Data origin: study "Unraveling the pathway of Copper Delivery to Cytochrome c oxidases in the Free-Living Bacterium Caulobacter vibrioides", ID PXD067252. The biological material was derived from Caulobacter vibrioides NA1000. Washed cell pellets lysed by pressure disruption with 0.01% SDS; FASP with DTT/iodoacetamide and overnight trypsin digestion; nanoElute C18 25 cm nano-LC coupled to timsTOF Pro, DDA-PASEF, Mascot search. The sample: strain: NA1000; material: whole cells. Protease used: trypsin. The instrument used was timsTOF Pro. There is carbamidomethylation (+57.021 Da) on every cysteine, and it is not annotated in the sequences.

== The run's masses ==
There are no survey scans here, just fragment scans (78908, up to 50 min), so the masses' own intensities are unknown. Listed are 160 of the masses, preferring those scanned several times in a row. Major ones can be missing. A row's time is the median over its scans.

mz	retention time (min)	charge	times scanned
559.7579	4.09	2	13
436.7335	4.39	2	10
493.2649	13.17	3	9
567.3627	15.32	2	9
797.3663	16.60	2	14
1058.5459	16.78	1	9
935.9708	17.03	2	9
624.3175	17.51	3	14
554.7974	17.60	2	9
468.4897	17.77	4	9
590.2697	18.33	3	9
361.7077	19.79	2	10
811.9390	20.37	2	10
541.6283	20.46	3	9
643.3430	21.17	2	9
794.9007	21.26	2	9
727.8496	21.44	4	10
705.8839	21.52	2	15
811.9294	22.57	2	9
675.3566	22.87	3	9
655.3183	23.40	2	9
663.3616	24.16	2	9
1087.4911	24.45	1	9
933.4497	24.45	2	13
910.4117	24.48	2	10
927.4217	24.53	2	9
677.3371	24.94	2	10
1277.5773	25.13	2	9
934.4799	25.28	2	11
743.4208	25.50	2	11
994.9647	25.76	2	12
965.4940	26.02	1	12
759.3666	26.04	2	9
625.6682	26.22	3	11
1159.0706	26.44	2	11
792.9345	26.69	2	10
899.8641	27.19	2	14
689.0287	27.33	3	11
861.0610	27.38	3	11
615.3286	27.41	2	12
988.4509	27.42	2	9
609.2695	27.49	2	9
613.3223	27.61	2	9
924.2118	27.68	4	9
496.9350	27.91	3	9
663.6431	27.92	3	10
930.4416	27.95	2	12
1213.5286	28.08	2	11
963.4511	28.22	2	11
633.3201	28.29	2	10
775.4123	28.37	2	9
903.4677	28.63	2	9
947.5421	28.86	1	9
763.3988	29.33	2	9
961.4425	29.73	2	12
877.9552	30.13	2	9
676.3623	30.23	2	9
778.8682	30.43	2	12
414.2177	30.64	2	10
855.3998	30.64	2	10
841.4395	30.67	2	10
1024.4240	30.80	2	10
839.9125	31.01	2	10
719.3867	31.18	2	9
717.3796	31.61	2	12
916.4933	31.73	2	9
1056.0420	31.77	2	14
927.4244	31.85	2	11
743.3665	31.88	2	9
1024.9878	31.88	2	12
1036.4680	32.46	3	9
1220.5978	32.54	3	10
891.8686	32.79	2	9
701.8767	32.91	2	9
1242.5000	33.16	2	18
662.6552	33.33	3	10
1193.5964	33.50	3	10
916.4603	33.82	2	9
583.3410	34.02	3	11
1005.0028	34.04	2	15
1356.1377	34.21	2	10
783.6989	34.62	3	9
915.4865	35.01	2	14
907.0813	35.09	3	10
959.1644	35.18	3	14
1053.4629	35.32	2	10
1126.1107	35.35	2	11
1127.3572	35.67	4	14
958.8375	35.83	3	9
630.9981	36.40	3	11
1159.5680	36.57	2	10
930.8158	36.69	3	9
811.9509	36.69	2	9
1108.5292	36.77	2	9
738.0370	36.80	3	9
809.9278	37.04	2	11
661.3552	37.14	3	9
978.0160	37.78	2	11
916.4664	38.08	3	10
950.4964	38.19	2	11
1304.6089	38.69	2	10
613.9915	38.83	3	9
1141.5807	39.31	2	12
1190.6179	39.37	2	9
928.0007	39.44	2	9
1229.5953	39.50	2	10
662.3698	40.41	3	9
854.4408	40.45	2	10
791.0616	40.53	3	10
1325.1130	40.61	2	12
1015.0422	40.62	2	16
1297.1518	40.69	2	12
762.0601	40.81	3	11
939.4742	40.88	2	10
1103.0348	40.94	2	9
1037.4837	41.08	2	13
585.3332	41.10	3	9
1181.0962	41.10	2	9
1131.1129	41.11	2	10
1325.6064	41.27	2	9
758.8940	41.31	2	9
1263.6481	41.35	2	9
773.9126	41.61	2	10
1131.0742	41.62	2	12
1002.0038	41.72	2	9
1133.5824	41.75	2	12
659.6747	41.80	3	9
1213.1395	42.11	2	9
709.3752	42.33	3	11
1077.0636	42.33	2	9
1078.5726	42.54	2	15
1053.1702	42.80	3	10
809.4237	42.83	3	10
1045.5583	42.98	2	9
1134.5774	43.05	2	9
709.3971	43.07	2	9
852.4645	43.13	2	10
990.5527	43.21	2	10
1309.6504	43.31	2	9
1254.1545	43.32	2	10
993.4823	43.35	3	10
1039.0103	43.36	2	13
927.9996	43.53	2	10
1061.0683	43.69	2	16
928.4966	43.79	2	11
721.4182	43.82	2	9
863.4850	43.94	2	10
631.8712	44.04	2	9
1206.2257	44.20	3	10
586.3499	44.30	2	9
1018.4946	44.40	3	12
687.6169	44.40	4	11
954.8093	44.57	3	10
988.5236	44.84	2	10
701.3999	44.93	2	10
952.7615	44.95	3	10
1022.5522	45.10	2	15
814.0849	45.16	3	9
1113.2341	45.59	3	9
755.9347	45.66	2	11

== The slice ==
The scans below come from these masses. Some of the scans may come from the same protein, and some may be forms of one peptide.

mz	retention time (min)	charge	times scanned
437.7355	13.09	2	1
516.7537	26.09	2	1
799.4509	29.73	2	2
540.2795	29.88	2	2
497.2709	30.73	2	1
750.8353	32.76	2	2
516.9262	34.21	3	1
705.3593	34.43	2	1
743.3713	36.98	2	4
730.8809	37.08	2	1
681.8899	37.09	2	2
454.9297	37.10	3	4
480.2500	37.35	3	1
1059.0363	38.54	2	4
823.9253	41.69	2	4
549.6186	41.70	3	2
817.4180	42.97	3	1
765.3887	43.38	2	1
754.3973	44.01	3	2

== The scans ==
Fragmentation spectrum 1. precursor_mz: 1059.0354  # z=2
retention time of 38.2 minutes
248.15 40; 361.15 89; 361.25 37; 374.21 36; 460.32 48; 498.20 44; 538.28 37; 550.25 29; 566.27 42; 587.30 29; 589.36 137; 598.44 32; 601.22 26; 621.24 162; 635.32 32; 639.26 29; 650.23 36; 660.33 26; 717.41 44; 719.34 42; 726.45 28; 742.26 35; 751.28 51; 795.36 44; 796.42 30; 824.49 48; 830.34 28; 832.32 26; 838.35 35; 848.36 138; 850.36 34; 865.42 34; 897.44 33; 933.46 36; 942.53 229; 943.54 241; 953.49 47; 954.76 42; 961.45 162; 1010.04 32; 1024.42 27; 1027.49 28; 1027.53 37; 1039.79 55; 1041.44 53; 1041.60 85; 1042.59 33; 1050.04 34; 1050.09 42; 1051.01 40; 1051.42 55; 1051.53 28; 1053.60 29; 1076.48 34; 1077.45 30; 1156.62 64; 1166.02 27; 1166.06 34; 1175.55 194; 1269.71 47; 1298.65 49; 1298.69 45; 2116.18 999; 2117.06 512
Sequence: VNM(+15.99)MEQVLDVPQQEVITK 0.90; alternatively VNMM(+15.99)EQVLDVPQQEVITK 0.10
The doubt is over which residue is modified.
From: Protein QmcA (CCNA_03485, A0A0H3CDE5)
Peak labels for the leading candidate: b3 (361.15) | y3 (361.25) | y4 (460.32) | y5 (589.36) | b5 (621.24) | y6 (717.41) | b7 (848.36) | a8 (933.46) | y8 (942.53) | y8 iso1 (943.54) | b8 (961.45) | y9 (1041.60) | precursor-H2O(2+) (1050.04) | b9 (1076.48) | y10 (1156.62) | b10 (1175.55) | y11 (1269.71) | precursor (2117.06)

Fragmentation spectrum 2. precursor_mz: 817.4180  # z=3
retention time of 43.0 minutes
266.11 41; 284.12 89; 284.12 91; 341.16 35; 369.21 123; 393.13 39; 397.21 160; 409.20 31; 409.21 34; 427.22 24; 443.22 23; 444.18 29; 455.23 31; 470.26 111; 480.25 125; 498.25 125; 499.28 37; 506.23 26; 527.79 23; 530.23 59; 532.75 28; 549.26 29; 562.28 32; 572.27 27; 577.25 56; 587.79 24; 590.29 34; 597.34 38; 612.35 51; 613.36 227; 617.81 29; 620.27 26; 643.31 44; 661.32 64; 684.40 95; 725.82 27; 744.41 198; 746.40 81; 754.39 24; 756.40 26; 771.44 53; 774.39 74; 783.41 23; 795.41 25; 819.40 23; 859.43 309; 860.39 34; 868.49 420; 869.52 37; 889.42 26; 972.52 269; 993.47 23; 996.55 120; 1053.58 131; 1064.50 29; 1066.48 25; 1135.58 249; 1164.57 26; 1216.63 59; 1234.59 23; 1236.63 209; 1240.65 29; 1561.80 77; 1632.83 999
Sequence: ANYDLSSIEAVAYGGAPSAPELVR 0.90
From: 3-methylmercaptopropionyl-CoA ligase (CCNA_01382, A0A0H3C6D9)
Peak labels: y9(2+) (470.26) | a5 (549.26) | b5 (577.25) | y5 (613.36) | y6 (684.40) | y7 (771.44) | y8 (868.49) | b9 (993.47) | y10 (996.55) | y11 (1053.58) | b10 (1064.50) | y12 (1216.63) | b12 (1234.59)
Probably co-isolated: APDITYIDMPEVLR, 2+, precursor 816.92. Ions: b3 (284.12) | b5 (498.25) | b6 (661.32) | y6 (744.41) | y7 (859.43) | b8 (889.42) | y8 (972.52) | y9 (1135.58) | y10 (1236.63) | y13 (1561.80)

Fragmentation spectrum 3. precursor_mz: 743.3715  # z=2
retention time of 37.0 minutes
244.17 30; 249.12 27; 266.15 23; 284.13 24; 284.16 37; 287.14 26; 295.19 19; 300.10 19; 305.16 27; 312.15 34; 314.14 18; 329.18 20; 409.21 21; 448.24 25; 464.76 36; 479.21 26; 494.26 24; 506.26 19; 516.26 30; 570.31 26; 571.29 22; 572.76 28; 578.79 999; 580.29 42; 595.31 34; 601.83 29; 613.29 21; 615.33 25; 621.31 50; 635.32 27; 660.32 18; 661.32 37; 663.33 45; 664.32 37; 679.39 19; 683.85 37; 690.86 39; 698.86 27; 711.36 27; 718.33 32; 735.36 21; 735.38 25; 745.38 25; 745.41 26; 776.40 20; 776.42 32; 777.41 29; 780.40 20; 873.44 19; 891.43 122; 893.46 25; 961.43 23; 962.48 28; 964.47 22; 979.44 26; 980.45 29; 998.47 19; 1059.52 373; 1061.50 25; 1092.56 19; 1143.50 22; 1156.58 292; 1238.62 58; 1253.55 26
Sequence: DLTPPADITNAMAR 0.99
From: Protein QmcA (CCNA_03485, A0A0H3CDE5)
Peak labels: internal PPA (266.15) | internal TNA (287.14) | b3-H2O (312.15) | internal ITN (329.18) | b4-H2O (409.21) | y4 (448.24) | internal PPADI (494.26) | b5-H2O (506.26) | y11(2+) (578.79) | b6 (595.31) | y6 (663.33) | y7 (776.40) | y8 (891.43) | y9 (962.48) | y10 (1059.52) | y11 (1156.58)

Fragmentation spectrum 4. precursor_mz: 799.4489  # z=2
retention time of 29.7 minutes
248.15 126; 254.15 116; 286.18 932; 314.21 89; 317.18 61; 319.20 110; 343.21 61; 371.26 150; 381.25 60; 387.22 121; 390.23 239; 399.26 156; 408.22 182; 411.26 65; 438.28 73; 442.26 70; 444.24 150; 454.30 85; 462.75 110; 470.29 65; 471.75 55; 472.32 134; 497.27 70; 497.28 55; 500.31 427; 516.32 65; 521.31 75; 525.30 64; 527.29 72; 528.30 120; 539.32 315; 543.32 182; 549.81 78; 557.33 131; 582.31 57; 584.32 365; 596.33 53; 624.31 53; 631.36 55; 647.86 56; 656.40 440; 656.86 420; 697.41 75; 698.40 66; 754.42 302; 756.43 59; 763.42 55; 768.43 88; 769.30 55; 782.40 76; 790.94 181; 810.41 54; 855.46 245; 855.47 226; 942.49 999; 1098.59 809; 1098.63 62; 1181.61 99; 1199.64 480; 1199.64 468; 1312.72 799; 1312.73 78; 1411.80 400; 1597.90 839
Sequence: SVVITGVSTGIGHAATK 0.99
From: 11-cis retinol dehydrogenase (CCNA_02954, A0A0H3CB30)
Peak labels: b3 (286.18) | y3 (319.20) | a4 (371.26) | b4-H2O (381.25) | y4 (390.23) | b4 (399.26) | y10-H2O(2+) (462.75) | y10(2+) (471.75) | a5 (472.32) | b5 (500.31) | y5 (527.29) | b6-H2O (539.32) | y12(2+) (549.81) | b6 (557.33) | y6 (584.32) | b14-H2O(2+) (631.36) | y14-H2O(2+) (647.86) | b7 (656.40) | y14(2+) (656.86) | y7 (697.41) | y8 (754.42) | precursor-NH3(2+) (790.94) | y9 (855.47) | y10 (942.49) | y12 (1098.59) | y13-H2O (1181.61) | y13 (1199.64) | y14 (1312.72) | y15 (1411.80) | precursor (1597.90)

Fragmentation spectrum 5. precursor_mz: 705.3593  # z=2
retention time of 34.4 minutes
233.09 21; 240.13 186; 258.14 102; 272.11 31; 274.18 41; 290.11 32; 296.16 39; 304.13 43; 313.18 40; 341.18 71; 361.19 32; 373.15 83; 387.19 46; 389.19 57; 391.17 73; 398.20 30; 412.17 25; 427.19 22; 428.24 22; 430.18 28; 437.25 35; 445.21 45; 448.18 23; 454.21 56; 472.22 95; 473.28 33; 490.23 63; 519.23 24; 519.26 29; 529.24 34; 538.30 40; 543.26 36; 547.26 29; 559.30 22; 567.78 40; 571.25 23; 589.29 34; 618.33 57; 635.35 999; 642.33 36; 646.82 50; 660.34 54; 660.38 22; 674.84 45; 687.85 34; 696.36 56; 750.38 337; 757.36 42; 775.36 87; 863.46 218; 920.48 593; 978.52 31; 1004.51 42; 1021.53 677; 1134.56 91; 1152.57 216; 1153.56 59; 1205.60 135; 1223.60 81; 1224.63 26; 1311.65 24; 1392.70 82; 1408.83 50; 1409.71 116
Sequence: VSAMTGLDPTYVR 0.99
From: Carboxypeptidase S1 (CCNA_03531, A0A0H3CDB9)
Peak labels: b3-H2O (240.13) | b3 (258.14) | internal SAM-H2O (272.11) | y2 (274.18) | internal SAM (290.11) | internal AMT (304.13) | a4 (361.19) | internal TGLD (387.19) | b4 (389.19) | y3 (437.25) | b5-H2O (472.22) | b5 (490.23) | b6-H2O (529.24) | y4 (538.30) | b6 (547.26) | y10-H2O(2+) (567.78) | y5-NH3 (618.33) | y5 (635.35) | b7-H2O (642.33) | y12-H2O(2+) (646.82) | b7 (660.34) | precursor-H2O(2+) (696.36) | y6 (750.38) | b8-H2O (757.36) | b8 (775.36) | y7 (863.46) | y8 (920.48) | y9-NH3 (1004.51) | y9 (1021.53) | y10-H2O (1134.56) | y10 (1152.57) | y11-H2O (1205.60) | y11 (1223.60) | precursor (1409.71)

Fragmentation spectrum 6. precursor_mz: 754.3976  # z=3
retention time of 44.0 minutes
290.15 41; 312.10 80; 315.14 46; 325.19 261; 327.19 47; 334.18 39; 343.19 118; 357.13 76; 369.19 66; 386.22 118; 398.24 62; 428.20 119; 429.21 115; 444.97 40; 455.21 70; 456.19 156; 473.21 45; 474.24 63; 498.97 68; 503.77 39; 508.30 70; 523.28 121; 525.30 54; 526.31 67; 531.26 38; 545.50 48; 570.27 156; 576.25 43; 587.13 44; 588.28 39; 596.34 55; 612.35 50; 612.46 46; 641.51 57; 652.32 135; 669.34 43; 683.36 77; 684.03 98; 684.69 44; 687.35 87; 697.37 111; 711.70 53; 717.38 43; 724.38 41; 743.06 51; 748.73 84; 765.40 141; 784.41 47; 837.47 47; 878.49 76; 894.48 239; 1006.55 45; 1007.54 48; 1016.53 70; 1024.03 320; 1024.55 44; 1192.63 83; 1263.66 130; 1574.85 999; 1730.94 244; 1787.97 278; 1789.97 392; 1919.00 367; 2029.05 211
Sequence: LTQMGGVPTIAWQIIEHPNR 0.99
From: 3-methylmercaptopropionyl-CoA ligase (CCNA_01382, A0A0H3C6D9)
Peak labels: internal WQ (315.14) | b3-H2O (325.19) | b3 (343.19) | y3-NH3 (369.19) | y3 (386.22) | b4 (474.24) | y8(2+) (503.77) | y4 (523.28) | b5 (531.26) | b6-H2O (570.27) | b6 (588.28) | y5 (652.32) | b7-H2O (669.34) | b7 (687.35) | internal PTIAWQ (697.37) | precursor-NH3(3+) (748.73) | y6 (765.40) | b8 (784.41) | y14(2+) (837.47) | y7 (878.49) | y16(2+) (894.48) | y8 (1006.55) | y18(2+) (1024.03) | y9 (1192.63) | y10 (1263.66) | y13 (1574.85) | y15 (1730.94) | y16 (1787.97) | y17 (1919.00) | y18-H2O (2029.05)

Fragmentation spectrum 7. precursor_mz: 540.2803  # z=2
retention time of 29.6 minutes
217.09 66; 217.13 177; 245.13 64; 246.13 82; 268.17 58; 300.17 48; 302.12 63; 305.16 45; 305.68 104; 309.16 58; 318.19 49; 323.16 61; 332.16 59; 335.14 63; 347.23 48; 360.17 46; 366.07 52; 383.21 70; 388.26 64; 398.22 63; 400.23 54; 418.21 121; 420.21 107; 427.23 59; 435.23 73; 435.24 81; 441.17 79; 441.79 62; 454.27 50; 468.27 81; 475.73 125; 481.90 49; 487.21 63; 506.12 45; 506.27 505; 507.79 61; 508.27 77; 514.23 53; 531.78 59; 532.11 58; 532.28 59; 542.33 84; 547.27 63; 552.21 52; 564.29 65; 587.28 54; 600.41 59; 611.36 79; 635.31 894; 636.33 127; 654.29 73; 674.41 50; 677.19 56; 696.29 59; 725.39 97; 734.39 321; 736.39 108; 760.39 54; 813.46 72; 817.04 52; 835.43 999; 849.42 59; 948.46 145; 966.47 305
Sequence: IMTVEAPYR 0.99
From: 3-methylmercaptopropionyl-CoA ligase (CCNA_01382, A0A0H3C6D9)
Peak labels: b2 (245.13) | y5-H2O(2+) (309.16) | a3 (318.19) | internal MTV (332.16) | y7(2+) (418.21) | b4-H2O (427.23) | y3 (435.23) | y4 (506.27) | y5 (635.31) | y6 (734.39) | y7 (835.43) | y8-H2O (948.46) | y8 (966.47)

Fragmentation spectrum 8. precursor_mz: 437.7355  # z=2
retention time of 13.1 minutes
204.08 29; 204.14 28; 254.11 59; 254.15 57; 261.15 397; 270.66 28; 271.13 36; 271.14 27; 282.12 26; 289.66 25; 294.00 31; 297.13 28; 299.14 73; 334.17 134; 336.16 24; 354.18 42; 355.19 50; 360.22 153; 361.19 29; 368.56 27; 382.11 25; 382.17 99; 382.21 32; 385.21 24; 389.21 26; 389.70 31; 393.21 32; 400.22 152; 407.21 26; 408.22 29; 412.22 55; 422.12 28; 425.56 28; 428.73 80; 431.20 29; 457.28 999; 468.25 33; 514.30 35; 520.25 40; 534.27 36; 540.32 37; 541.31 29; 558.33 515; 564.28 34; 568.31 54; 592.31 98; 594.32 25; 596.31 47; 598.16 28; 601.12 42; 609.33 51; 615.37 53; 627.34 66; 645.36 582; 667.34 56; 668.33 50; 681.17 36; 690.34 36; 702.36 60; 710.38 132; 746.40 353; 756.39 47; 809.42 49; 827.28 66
Sequence: GATSTPVGGK 0.99
From: Protein QmcA (CCNA_03485, A0A0H3CDE5)
Peak labels: y2 (204.14) | y3 (261.15) | y6-H2O(2+) (270.66) | b4-H2O (299.14) | y4 (360.22) | internal STPV (385.21) | y9-H2O(2+) (400.22) | precursor-H2O(2+) (428.73) | y5 (457.28) | y6-H2O (540.32) | y6 (558.33) | y7 (645.36) | y8 (746.40)

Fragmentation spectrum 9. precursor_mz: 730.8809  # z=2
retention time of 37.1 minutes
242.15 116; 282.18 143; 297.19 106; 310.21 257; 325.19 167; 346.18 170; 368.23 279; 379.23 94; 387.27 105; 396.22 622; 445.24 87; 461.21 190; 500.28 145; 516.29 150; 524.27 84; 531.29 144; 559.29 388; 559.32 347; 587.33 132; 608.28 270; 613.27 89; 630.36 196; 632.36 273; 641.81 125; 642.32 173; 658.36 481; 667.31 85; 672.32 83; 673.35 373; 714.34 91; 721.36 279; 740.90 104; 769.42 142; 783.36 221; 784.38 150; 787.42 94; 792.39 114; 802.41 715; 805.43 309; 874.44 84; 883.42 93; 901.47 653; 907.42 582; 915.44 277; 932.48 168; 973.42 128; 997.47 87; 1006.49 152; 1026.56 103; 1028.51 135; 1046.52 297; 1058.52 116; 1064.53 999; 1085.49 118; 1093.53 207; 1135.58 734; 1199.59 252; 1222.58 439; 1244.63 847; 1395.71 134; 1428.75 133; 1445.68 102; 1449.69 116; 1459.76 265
Sequence: GGPLAYVQDGDVIR as its M+1 isotope 0.90
From: Phosphogluconate dehydratase (edd, A0A0H3CB86)
Peak labels: a4 (297.19) | b4 (325.19) | a5 (368.23) | y3 (387.27) | b5 (396.22) | internal PLAY (445.24) | a6 (531.29) | b6 (559.29) | y5 (559.32) | a7 (630.36) | b7 (658.36) | y12(2+) (673.35) | y7 (802.41) | b9-H2O (883.42) | y8 (901.47) | y9-H2O (1046.52) | y9 (1064.53) | y10 (1135.58) | precursor (1459.76)
Probably co-isolated: APIPVLPTVHYNM(+15.99)GGIPTNYHGEVVTK, 4+, precursor 730.88. Ions: b3 (282.18) | b4 (379.23) | y6 (632.36) | y7 (769.42) | y8 (932.48) | y11 (1244.63)

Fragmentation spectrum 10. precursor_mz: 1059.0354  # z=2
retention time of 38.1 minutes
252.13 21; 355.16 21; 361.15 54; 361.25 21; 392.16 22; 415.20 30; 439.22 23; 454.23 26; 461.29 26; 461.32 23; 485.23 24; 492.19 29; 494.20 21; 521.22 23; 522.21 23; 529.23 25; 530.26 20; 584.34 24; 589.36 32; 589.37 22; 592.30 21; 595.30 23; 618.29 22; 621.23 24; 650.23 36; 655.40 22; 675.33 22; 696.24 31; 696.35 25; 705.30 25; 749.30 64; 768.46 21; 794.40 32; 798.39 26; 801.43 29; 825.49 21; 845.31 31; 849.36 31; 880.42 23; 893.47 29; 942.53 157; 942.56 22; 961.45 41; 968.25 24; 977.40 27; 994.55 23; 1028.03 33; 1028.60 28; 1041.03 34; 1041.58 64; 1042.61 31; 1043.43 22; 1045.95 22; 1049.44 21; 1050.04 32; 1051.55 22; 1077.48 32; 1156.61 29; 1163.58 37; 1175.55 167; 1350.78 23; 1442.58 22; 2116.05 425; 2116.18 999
The same precursor as scan 1 and at about the same time. Shared peaks include that scan's b5, b8, b10, y3, y5, y8, y9 and y10.
Sequence: VNM(+15.99)MEQVLDVPQQEVITK 0.90; alternatively VNMM(+15.99)EQVLDVPQQEVITK 0.05
The doubt is over which residue is modified.
From: Protein QmcA (CCNA_03485, A0A0H3CDE5)
Peak labels for the leading candidate: b3 (361.15) | y3 (361.25) | b4 (492.19) | y5 (589.36) | b5 (621.23) | b6 (749.30) | y8 (942.53) | b8 (961.45) | y9 (1041.58) | precursor-H2O(2+) (1050.04) | y10 (1156.61) | b10 (1175.55) | y12-H2O (1350.78)

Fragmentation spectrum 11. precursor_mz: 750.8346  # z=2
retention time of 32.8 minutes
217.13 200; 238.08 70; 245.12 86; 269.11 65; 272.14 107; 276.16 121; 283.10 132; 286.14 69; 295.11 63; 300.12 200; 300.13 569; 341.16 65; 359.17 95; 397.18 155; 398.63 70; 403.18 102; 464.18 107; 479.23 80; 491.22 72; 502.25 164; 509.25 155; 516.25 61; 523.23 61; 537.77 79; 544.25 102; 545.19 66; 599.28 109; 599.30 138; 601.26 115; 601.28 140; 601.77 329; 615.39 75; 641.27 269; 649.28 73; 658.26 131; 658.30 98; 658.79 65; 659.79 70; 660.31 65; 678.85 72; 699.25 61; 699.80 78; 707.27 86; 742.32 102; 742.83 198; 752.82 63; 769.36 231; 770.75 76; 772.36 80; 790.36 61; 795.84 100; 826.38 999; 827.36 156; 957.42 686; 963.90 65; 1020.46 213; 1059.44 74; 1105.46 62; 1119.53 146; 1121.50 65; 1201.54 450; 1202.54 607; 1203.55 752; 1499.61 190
Sequence: NANPFMGPYCTTK 0.99
From: 11-cis retinol dehydrogenase (CCNA_02954, A0A0H3CB30)
Peak labels: a3 (272.14) | b3-NH3 (283.10) | b3 (300.13) | internal NPF (359.17) | b4 (397.18) | y4-H2O (491.22) | y4 (509.25) | a5 (516.25) | b5 (544.25) | y10(2+) (601.28) | y11-H2O(2+) (649.28) | b6-NH3 (658.26) | y11(2+) (658.30) | precursor-NH3(2+) (742.32) | y6 (769.36) | y7 (826.38) | y8 (957.42) | y10 (1201.54) | y10 iso1 (1202.54) | y10 iso2 (1203.55)

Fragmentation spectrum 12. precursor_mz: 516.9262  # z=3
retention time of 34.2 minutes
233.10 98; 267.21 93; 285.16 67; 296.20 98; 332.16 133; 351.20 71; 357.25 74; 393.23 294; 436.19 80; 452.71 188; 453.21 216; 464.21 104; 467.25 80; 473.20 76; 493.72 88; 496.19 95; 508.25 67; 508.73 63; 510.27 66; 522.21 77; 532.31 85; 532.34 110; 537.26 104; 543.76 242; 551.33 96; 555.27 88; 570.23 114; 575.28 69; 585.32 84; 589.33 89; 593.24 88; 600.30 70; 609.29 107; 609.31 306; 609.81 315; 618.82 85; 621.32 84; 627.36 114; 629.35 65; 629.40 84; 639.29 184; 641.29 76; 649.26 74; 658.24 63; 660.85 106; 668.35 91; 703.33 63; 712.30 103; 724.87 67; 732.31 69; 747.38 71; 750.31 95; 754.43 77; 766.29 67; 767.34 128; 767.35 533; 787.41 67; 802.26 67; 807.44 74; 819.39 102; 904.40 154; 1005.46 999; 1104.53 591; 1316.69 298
Sequence: TMVIVTHQMDFAR 0.99
From: Cystine transport ATP-binding protein (CCNA_01506, A0A0H3C7I6)
Peak labels: b2 (233.10) | b3 (332.16) | y3 (393.23) | y7(2+) (452.71) | y7(2+) iso1 (453.21) | y4 (508.25) | internal QMDF (522.21) | y9-H2O(2+) (543.76) | y10-H2O(2+) (600.30) | y10(2+) (609.31) | y10(2+) iso1 (609.81) | b6-H2O (627.36) | y5 (639.29) | y6 (767.35) | y7 (904.40) | y8 (1005.46) | y9 (1104.53) | y11 (1316.69)

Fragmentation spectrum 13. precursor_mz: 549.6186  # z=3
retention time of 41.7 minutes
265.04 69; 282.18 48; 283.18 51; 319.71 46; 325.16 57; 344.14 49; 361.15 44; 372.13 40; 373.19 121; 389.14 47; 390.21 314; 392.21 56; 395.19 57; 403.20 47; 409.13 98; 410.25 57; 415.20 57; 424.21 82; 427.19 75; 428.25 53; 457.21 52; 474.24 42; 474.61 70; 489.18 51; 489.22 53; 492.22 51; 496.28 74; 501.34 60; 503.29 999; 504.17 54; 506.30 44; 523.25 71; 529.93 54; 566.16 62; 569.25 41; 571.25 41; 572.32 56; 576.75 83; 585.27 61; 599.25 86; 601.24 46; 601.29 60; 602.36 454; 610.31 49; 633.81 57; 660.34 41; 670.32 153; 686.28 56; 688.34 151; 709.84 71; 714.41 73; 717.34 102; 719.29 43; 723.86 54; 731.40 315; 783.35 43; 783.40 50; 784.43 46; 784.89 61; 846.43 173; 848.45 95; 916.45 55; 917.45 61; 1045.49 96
Sequence: TVVGAMELDEVLSQR 0.99
From: Protein QmcA (CCNA_03485, A0A0H3CDE5)
Peak labels: b3-H2O (282.18) | internal DEV (344.14) | y3-NH3 (373.19) | y3 (390.21) | b5-H2O (410.25) | y7-NH3(2+) (415.20) | b5 (428.25) | y4 (503.29) | y10-H2O(2+) (601.29) | y5 (602.36) | y10(2+) (610.31) | a7 (660.34) | b7-H2O (670.32) | b7 (688.34) | y13(2+) (723.86) | y6 (731.40) | b8-H2O (783.40) | y7 (846.43) | b9 (916.45) | b9 iso1 (917.45) | b10 (1045.49)

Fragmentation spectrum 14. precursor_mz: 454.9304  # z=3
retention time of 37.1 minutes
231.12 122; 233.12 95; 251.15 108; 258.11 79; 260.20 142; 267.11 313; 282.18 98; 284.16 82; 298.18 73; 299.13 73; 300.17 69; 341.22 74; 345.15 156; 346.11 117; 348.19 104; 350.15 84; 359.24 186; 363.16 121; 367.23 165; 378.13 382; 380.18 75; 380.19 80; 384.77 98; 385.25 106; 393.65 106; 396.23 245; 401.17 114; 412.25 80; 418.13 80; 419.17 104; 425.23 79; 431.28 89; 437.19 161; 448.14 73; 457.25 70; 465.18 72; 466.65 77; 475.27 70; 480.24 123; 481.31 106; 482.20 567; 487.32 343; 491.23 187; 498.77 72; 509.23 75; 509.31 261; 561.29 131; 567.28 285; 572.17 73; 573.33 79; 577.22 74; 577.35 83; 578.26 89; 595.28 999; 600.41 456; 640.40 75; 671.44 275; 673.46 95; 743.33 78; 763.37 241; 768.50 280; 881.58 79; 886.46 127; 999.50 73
Sequence: SQEHLPALNLLK 0.99
From: Phospho-N-acetylmuramoyl-pentapeptide-transferase (mraY, B8H097)
Peak labels: y2 (260.20) | internal LNL (341.22) | internal EHL (380.19) | internal PALN (396.23) | internal ALNL (412.25) | b4-NH3 (465.18) | b4 (482.20) | y4 (487.32) | internal PALNL (509.31) | a5 (567.28) | b5 (595.28) | y5 (600.41) | y6 (671.44) | b7 (763.37) | y7 (768.50) | y8 (881.58)

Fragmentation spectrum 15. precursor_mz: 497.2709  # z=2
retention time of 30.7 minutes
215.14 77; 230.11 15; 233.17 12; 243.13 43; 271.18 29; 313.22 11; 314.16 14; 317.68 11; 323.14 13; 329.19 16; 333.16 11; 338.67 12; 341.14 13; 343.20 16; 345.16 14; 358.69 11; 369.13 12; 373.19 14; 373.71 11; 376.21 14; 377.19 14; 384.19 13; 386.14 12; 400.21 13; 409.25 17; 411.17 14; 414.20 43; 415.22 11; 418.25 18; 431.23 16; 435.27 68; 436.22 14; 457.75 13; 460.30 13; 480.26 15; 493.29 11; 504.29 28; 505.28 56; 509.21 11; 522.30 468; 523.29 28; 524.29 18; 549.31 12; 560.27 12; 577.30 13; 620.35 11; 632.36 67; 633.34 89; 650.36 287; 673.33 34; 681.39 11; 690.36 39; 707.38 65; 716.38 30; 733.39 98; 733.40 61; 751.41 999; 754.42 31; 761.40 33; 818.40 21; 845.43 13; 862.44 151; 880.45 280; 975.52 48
Sequence: LETQSFLR 0.99
From: Carboxypeptidase S1 (CCNA_03531, A0A0H3CDB9)
Peak labels: a2 (215.14) | internal TQ (230.11) | b2 (243.13) | y2-NH3 (271.18) | y6(2+) (376.21) | y3-NH3 (418.25) | y3 (435.27) | y4-H2O (504.29) | y4-NH3 (505.28) | y4 (522.30) | y5-H2O (632.36) | y5-NH3 (633.34) | y5 (650.36) | y6-H2O (733.40) | y6 (751.41) | y7-H2O (862.44) | y7 (880.45)

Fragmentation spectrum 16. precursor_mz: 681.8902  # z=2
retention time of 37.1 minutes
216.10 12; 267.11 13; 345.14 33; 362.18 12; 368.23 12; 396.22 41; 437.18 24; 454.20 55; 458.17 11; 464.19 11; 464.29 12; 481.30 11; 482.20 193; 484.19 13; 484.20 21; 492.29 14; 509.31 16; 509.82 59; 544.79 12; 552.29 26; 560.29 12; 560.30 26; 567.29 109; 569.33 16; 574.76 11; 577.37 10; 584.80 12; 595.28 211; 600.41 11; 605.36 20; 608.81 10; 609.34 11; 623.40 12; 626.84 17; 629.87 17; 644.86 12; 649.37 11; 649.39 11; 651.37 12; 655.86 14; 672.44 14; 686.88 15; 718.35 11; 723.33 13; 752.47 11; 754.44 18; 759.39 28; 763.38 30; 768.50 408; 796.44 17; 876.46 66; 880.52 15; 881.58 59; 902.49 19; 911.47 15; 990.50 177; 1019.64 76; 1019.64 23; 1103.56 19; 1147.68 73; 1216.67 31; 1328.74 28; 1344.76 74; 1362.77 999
Same neutral mass as scan 14, at another charge and at about the same time. Shared peaks include that scan's b4, b5, b7, y5, y7 and y8.
Sequence: SQEHLPALNLLK 0.99
From: Phospho-N-acetylmuramoyl-pentapeptide-transferase (mraY, B8H097)
Peak labels: internal EH (267.11) | b3 (345.14) | internal PALN (396.22) | a4 (454.20) | b4-H2O (464.19) | b4 (482.20) | internal PALNL (509.31) | y9(2+) (509.82) | b10(2+) (552.29) | a5 (567.29) | b5 (595.28) | y5 (600.41) | y11-NH3(2+) (629.87) | b7 (763.38) | y7 (768.50) | b8 (876.46) | y8 (881.58) | b9 (990.50) | y10 (1147.68) | b11 (1216.67) | precursor (1362.77)

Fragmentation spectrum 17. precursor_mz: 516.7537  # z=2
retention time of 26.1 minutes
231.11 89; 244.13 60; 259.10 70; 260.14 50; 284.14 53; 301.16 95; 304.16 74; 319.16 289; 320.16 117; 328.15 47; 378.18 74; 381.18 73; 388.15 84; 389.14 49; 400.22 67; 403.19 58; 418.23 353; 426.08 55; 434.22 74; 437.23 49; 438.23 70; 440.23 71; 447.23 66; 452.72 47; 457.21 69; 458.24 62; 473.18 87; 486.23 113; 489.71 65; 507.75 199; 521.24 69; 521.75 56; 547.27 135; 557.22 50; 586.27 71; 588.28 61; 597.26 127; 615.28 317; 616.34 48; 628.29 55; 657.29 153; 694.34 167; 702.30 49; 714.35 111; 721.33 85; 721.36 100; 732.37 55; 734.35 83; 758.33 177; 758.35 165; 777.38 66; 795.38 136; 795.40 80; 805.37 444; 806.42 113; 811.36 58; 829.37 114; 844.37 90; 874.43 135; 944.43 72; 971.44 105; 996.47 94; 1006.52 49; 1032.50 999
Sequence: no confident match

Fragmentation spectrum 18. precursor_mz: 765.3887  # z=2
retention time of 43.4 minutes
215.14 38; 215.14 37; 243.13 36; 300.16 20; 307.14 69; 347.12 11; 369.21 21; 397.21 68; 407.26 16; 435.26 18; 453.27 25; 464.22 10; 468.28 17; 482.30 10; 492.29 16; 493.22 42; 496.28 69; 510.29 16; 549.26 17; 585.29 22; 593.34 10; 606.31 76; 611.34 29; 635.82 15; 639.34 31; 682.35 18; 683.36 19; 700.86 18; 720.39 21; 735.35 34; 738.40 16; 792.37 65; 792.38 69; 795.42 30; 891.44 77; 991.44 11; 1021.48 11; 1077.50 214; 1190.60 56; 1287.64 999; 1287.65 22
Sequence: ELPIGEVGELWCK 0.99
From: 3-methylmercaptopropionyl-CoA ligase (CCNA_01382, A0A0H3C6D9)
Peak labels: a2 (215.14) | b2 (243.13) | internal IGE (300.16) | y2 (307.14) | internal WC (347.12) | internal PIGE (397.21) | b4-H2O (435.26) | b4 (453.27) | a5 (482.30) | b5-H2O (492.29) | y3 (493.22) | internal PIGEV (496.28) | b5 (510.29) | y4 (606.31) | a6 (611.34) | b6 (639.34) | y12(2+) (700.86) | b7-H2O (720.39) | y5 (735.35) | b7 (738.40) | y6 (792.37) | b8 (795.42) | y7 (891.44) | y9 (1077.50) | y10 (1190.60) | y11 (1287.64)

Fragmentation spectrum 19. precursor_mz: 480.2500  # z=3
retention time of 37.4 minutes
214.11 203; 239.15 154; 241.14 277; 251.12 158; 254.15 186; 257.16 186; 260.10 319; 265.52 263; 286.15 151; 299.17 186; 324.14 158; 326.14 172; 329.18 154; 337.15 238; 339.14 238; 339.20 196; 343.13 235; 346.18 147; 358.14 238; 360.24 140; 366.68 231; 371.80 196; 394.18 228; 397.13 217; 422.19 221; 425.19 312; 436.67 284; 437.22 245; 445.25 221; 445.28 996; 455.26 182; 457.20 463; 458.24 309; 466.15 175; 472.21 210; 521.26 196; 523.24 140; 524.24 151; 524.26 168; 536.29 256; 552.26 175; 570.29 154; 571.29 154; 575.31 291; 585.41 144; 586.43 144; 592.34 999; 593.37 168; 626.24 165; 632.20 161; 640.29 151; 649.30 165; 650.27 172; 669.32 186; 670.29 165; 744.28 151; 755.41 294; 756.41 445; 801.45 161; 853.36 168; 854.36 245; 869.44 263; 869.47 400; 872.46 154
Sequence: GDVNAINYFVAQK 0.90
From: Protein QmcA (CCNA_03485, A0A0H3CDE5)
Peak labels: y2-H2O (257.16) | y3-NH3 (329.18) | y4 (445.28) | b5 (457.20) | b6 (570.29) | y5-NH3 (575.31) | y5 (592.34) | y6 (755.41) | y7 (869.47)

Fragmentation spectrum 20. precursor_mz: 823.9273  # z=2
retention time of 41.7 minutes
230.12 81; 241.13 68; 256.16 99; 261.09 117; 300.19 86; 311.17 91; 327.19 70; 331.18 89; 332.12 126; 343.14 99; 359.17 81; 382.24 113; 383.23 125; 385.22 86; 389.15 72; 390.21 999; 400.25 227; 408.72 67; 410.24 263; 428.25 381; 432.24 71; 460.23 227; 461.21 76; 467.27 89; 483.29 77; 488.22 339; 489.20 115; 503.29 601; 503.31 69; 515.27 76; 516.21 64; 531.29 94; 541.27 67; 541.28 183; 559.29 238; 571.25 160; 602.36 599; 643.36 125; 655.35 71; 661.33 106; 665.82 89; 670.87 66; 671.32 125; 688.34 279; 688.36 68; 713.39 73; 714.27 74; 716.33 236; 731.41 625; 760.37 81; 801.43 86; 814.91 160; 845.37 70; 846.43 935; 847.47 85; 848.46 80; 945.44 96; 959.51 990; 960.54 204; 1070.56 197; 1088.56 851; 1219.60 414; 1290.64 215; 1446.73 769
The same neutral mass as scan 13, in a different charge state and at about the same time. The peaks in common include scan 13's b5, b7, y3, y4, y5, y6 and y7.
Sequence: TVVGAMELDEVLSQR 0.99
From: Protein QmcA (CCNA_03485, A0A0H3CDE5)
Peak labels: internal VVG (256.16) | internal ME (261.09) | internal VGAM (359.17) | internal GAME (389.15) | y3 (390.21) | a5 (400.25) | b5-H2O (410.24) | b5 (428.25) | y4 (503.29) | b6-H2O (541.28) | b6 (559.29) | y5 (602.36) | y12-NH3(2+) (665.82) | b7 (688.34) | y6-H2O (713.39) | y6 (731.41) | precursor-H2O(2+) (814.91) | y7 (846.43) | y8 (959.51) | y9-H2O (1070.56) | y9 (1088.56) | y10 (1219.60) | y11 (1290.64) | y13 (1446.73)

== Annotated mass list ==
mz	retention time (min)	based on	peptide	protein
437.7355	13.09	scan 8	GATSTPVGGK	Protein QmcA (A0A0H3CDE5)
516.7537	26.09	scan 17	unknown	-
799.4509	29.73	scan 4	SVVITGVSTGIGHAATK	11-cis retinol dehydrogenase (A0A0H3CB30)
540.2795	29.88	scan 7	IMTVEAPYR	3-methylmercaptopropionyl-CoA ligase (A0A0H3C6D9)
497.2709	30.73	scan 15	LETQSFLR	Carboxypeptidase S1 (A0A0H3CDB9)
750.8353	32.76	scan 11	NANPFMGPYCTTK	11-cis retinol dehydrogenase (A0A0H3CB30)
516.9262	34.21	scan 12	TMVIVTHQMDFAR	Cystine transport ATP-binding protein (A0A0H3C7I6)
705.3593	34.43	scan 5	VSAMTGLDPTYVR	Carboxypeptidase S1 (A0A0H3CDB9)
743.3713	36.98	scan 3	DLTPPADITNAMAR	Protein QmcA (A0A0H3CDE5)
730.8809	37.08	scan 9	GGPLAYVQDGDVIR as its M+1 isotope	edd
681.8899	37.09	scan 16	SQEHLPALNLLK	mraY
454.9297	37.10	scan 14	SQEHLPALNLLK	mraY
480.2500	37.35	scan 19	GDVNAINYFVAQK	Protein QmcA (A0A0H3CDE5)
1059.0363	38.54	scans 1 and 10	VNM(+15.99)MEQVLDVPQQEVITK (site uncertain)	Protein QmcA (A0A0H3CDE5)
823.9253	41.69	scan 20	TVVGAMELDEVLSQR	Protein QmcA (A0A0H3CDE5)
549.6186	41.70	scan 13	TVVGAMELDEVLSQR	Protein QmcA (A0A0H3CDE5)
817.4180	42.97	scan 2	ANYDLSSIEAVAYGGAPSAPELVR	3-methylmercaptopropionyl-CoA ligase (A0A0H3C6D9)
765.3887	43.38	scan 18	ELPIGEVGELWCK	3-methylmercaptopropionyl-CoA ligase (A0A0H3C6D9)
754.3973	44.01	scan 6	LTQMGGVPTIAWQIIEHPNR	3-methylmercaptopropionyl-CoA ligase (A0A0H3C6D9)

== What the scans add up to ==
- Scans 1, 3, 8, 10, 13, 19 and 20: 5 peptides of Protein QmcA (CCNA_03485, A0A0H3CDE5). These scans cover residues 60-77, 119-133, 162-175, 247-259 and 312-321 of its 324 residues.
- Scans 2, 6, 7 and 18: 4 peptides of 3-methylmercaptopropionyl-CoA ligase (CCNA_01382, A0A0H3C6D9). These scans cover residues 321-364 and 414-435 of its 583 residues.
- Scans 4 and 11: 2 peptides of 11-cis retinol dehydrogenase (CCNA_02954, A0A0H3CB30). These scans cover residues 6-22 and 149-161 of its 283 residues.
- Scans 5 and 15: 2 peptides of Carboxypeptidase S1 (CCNA_03531, A0A0H3CDB9). These scans cover residues 316-328 and 334-341 of its 504 residues.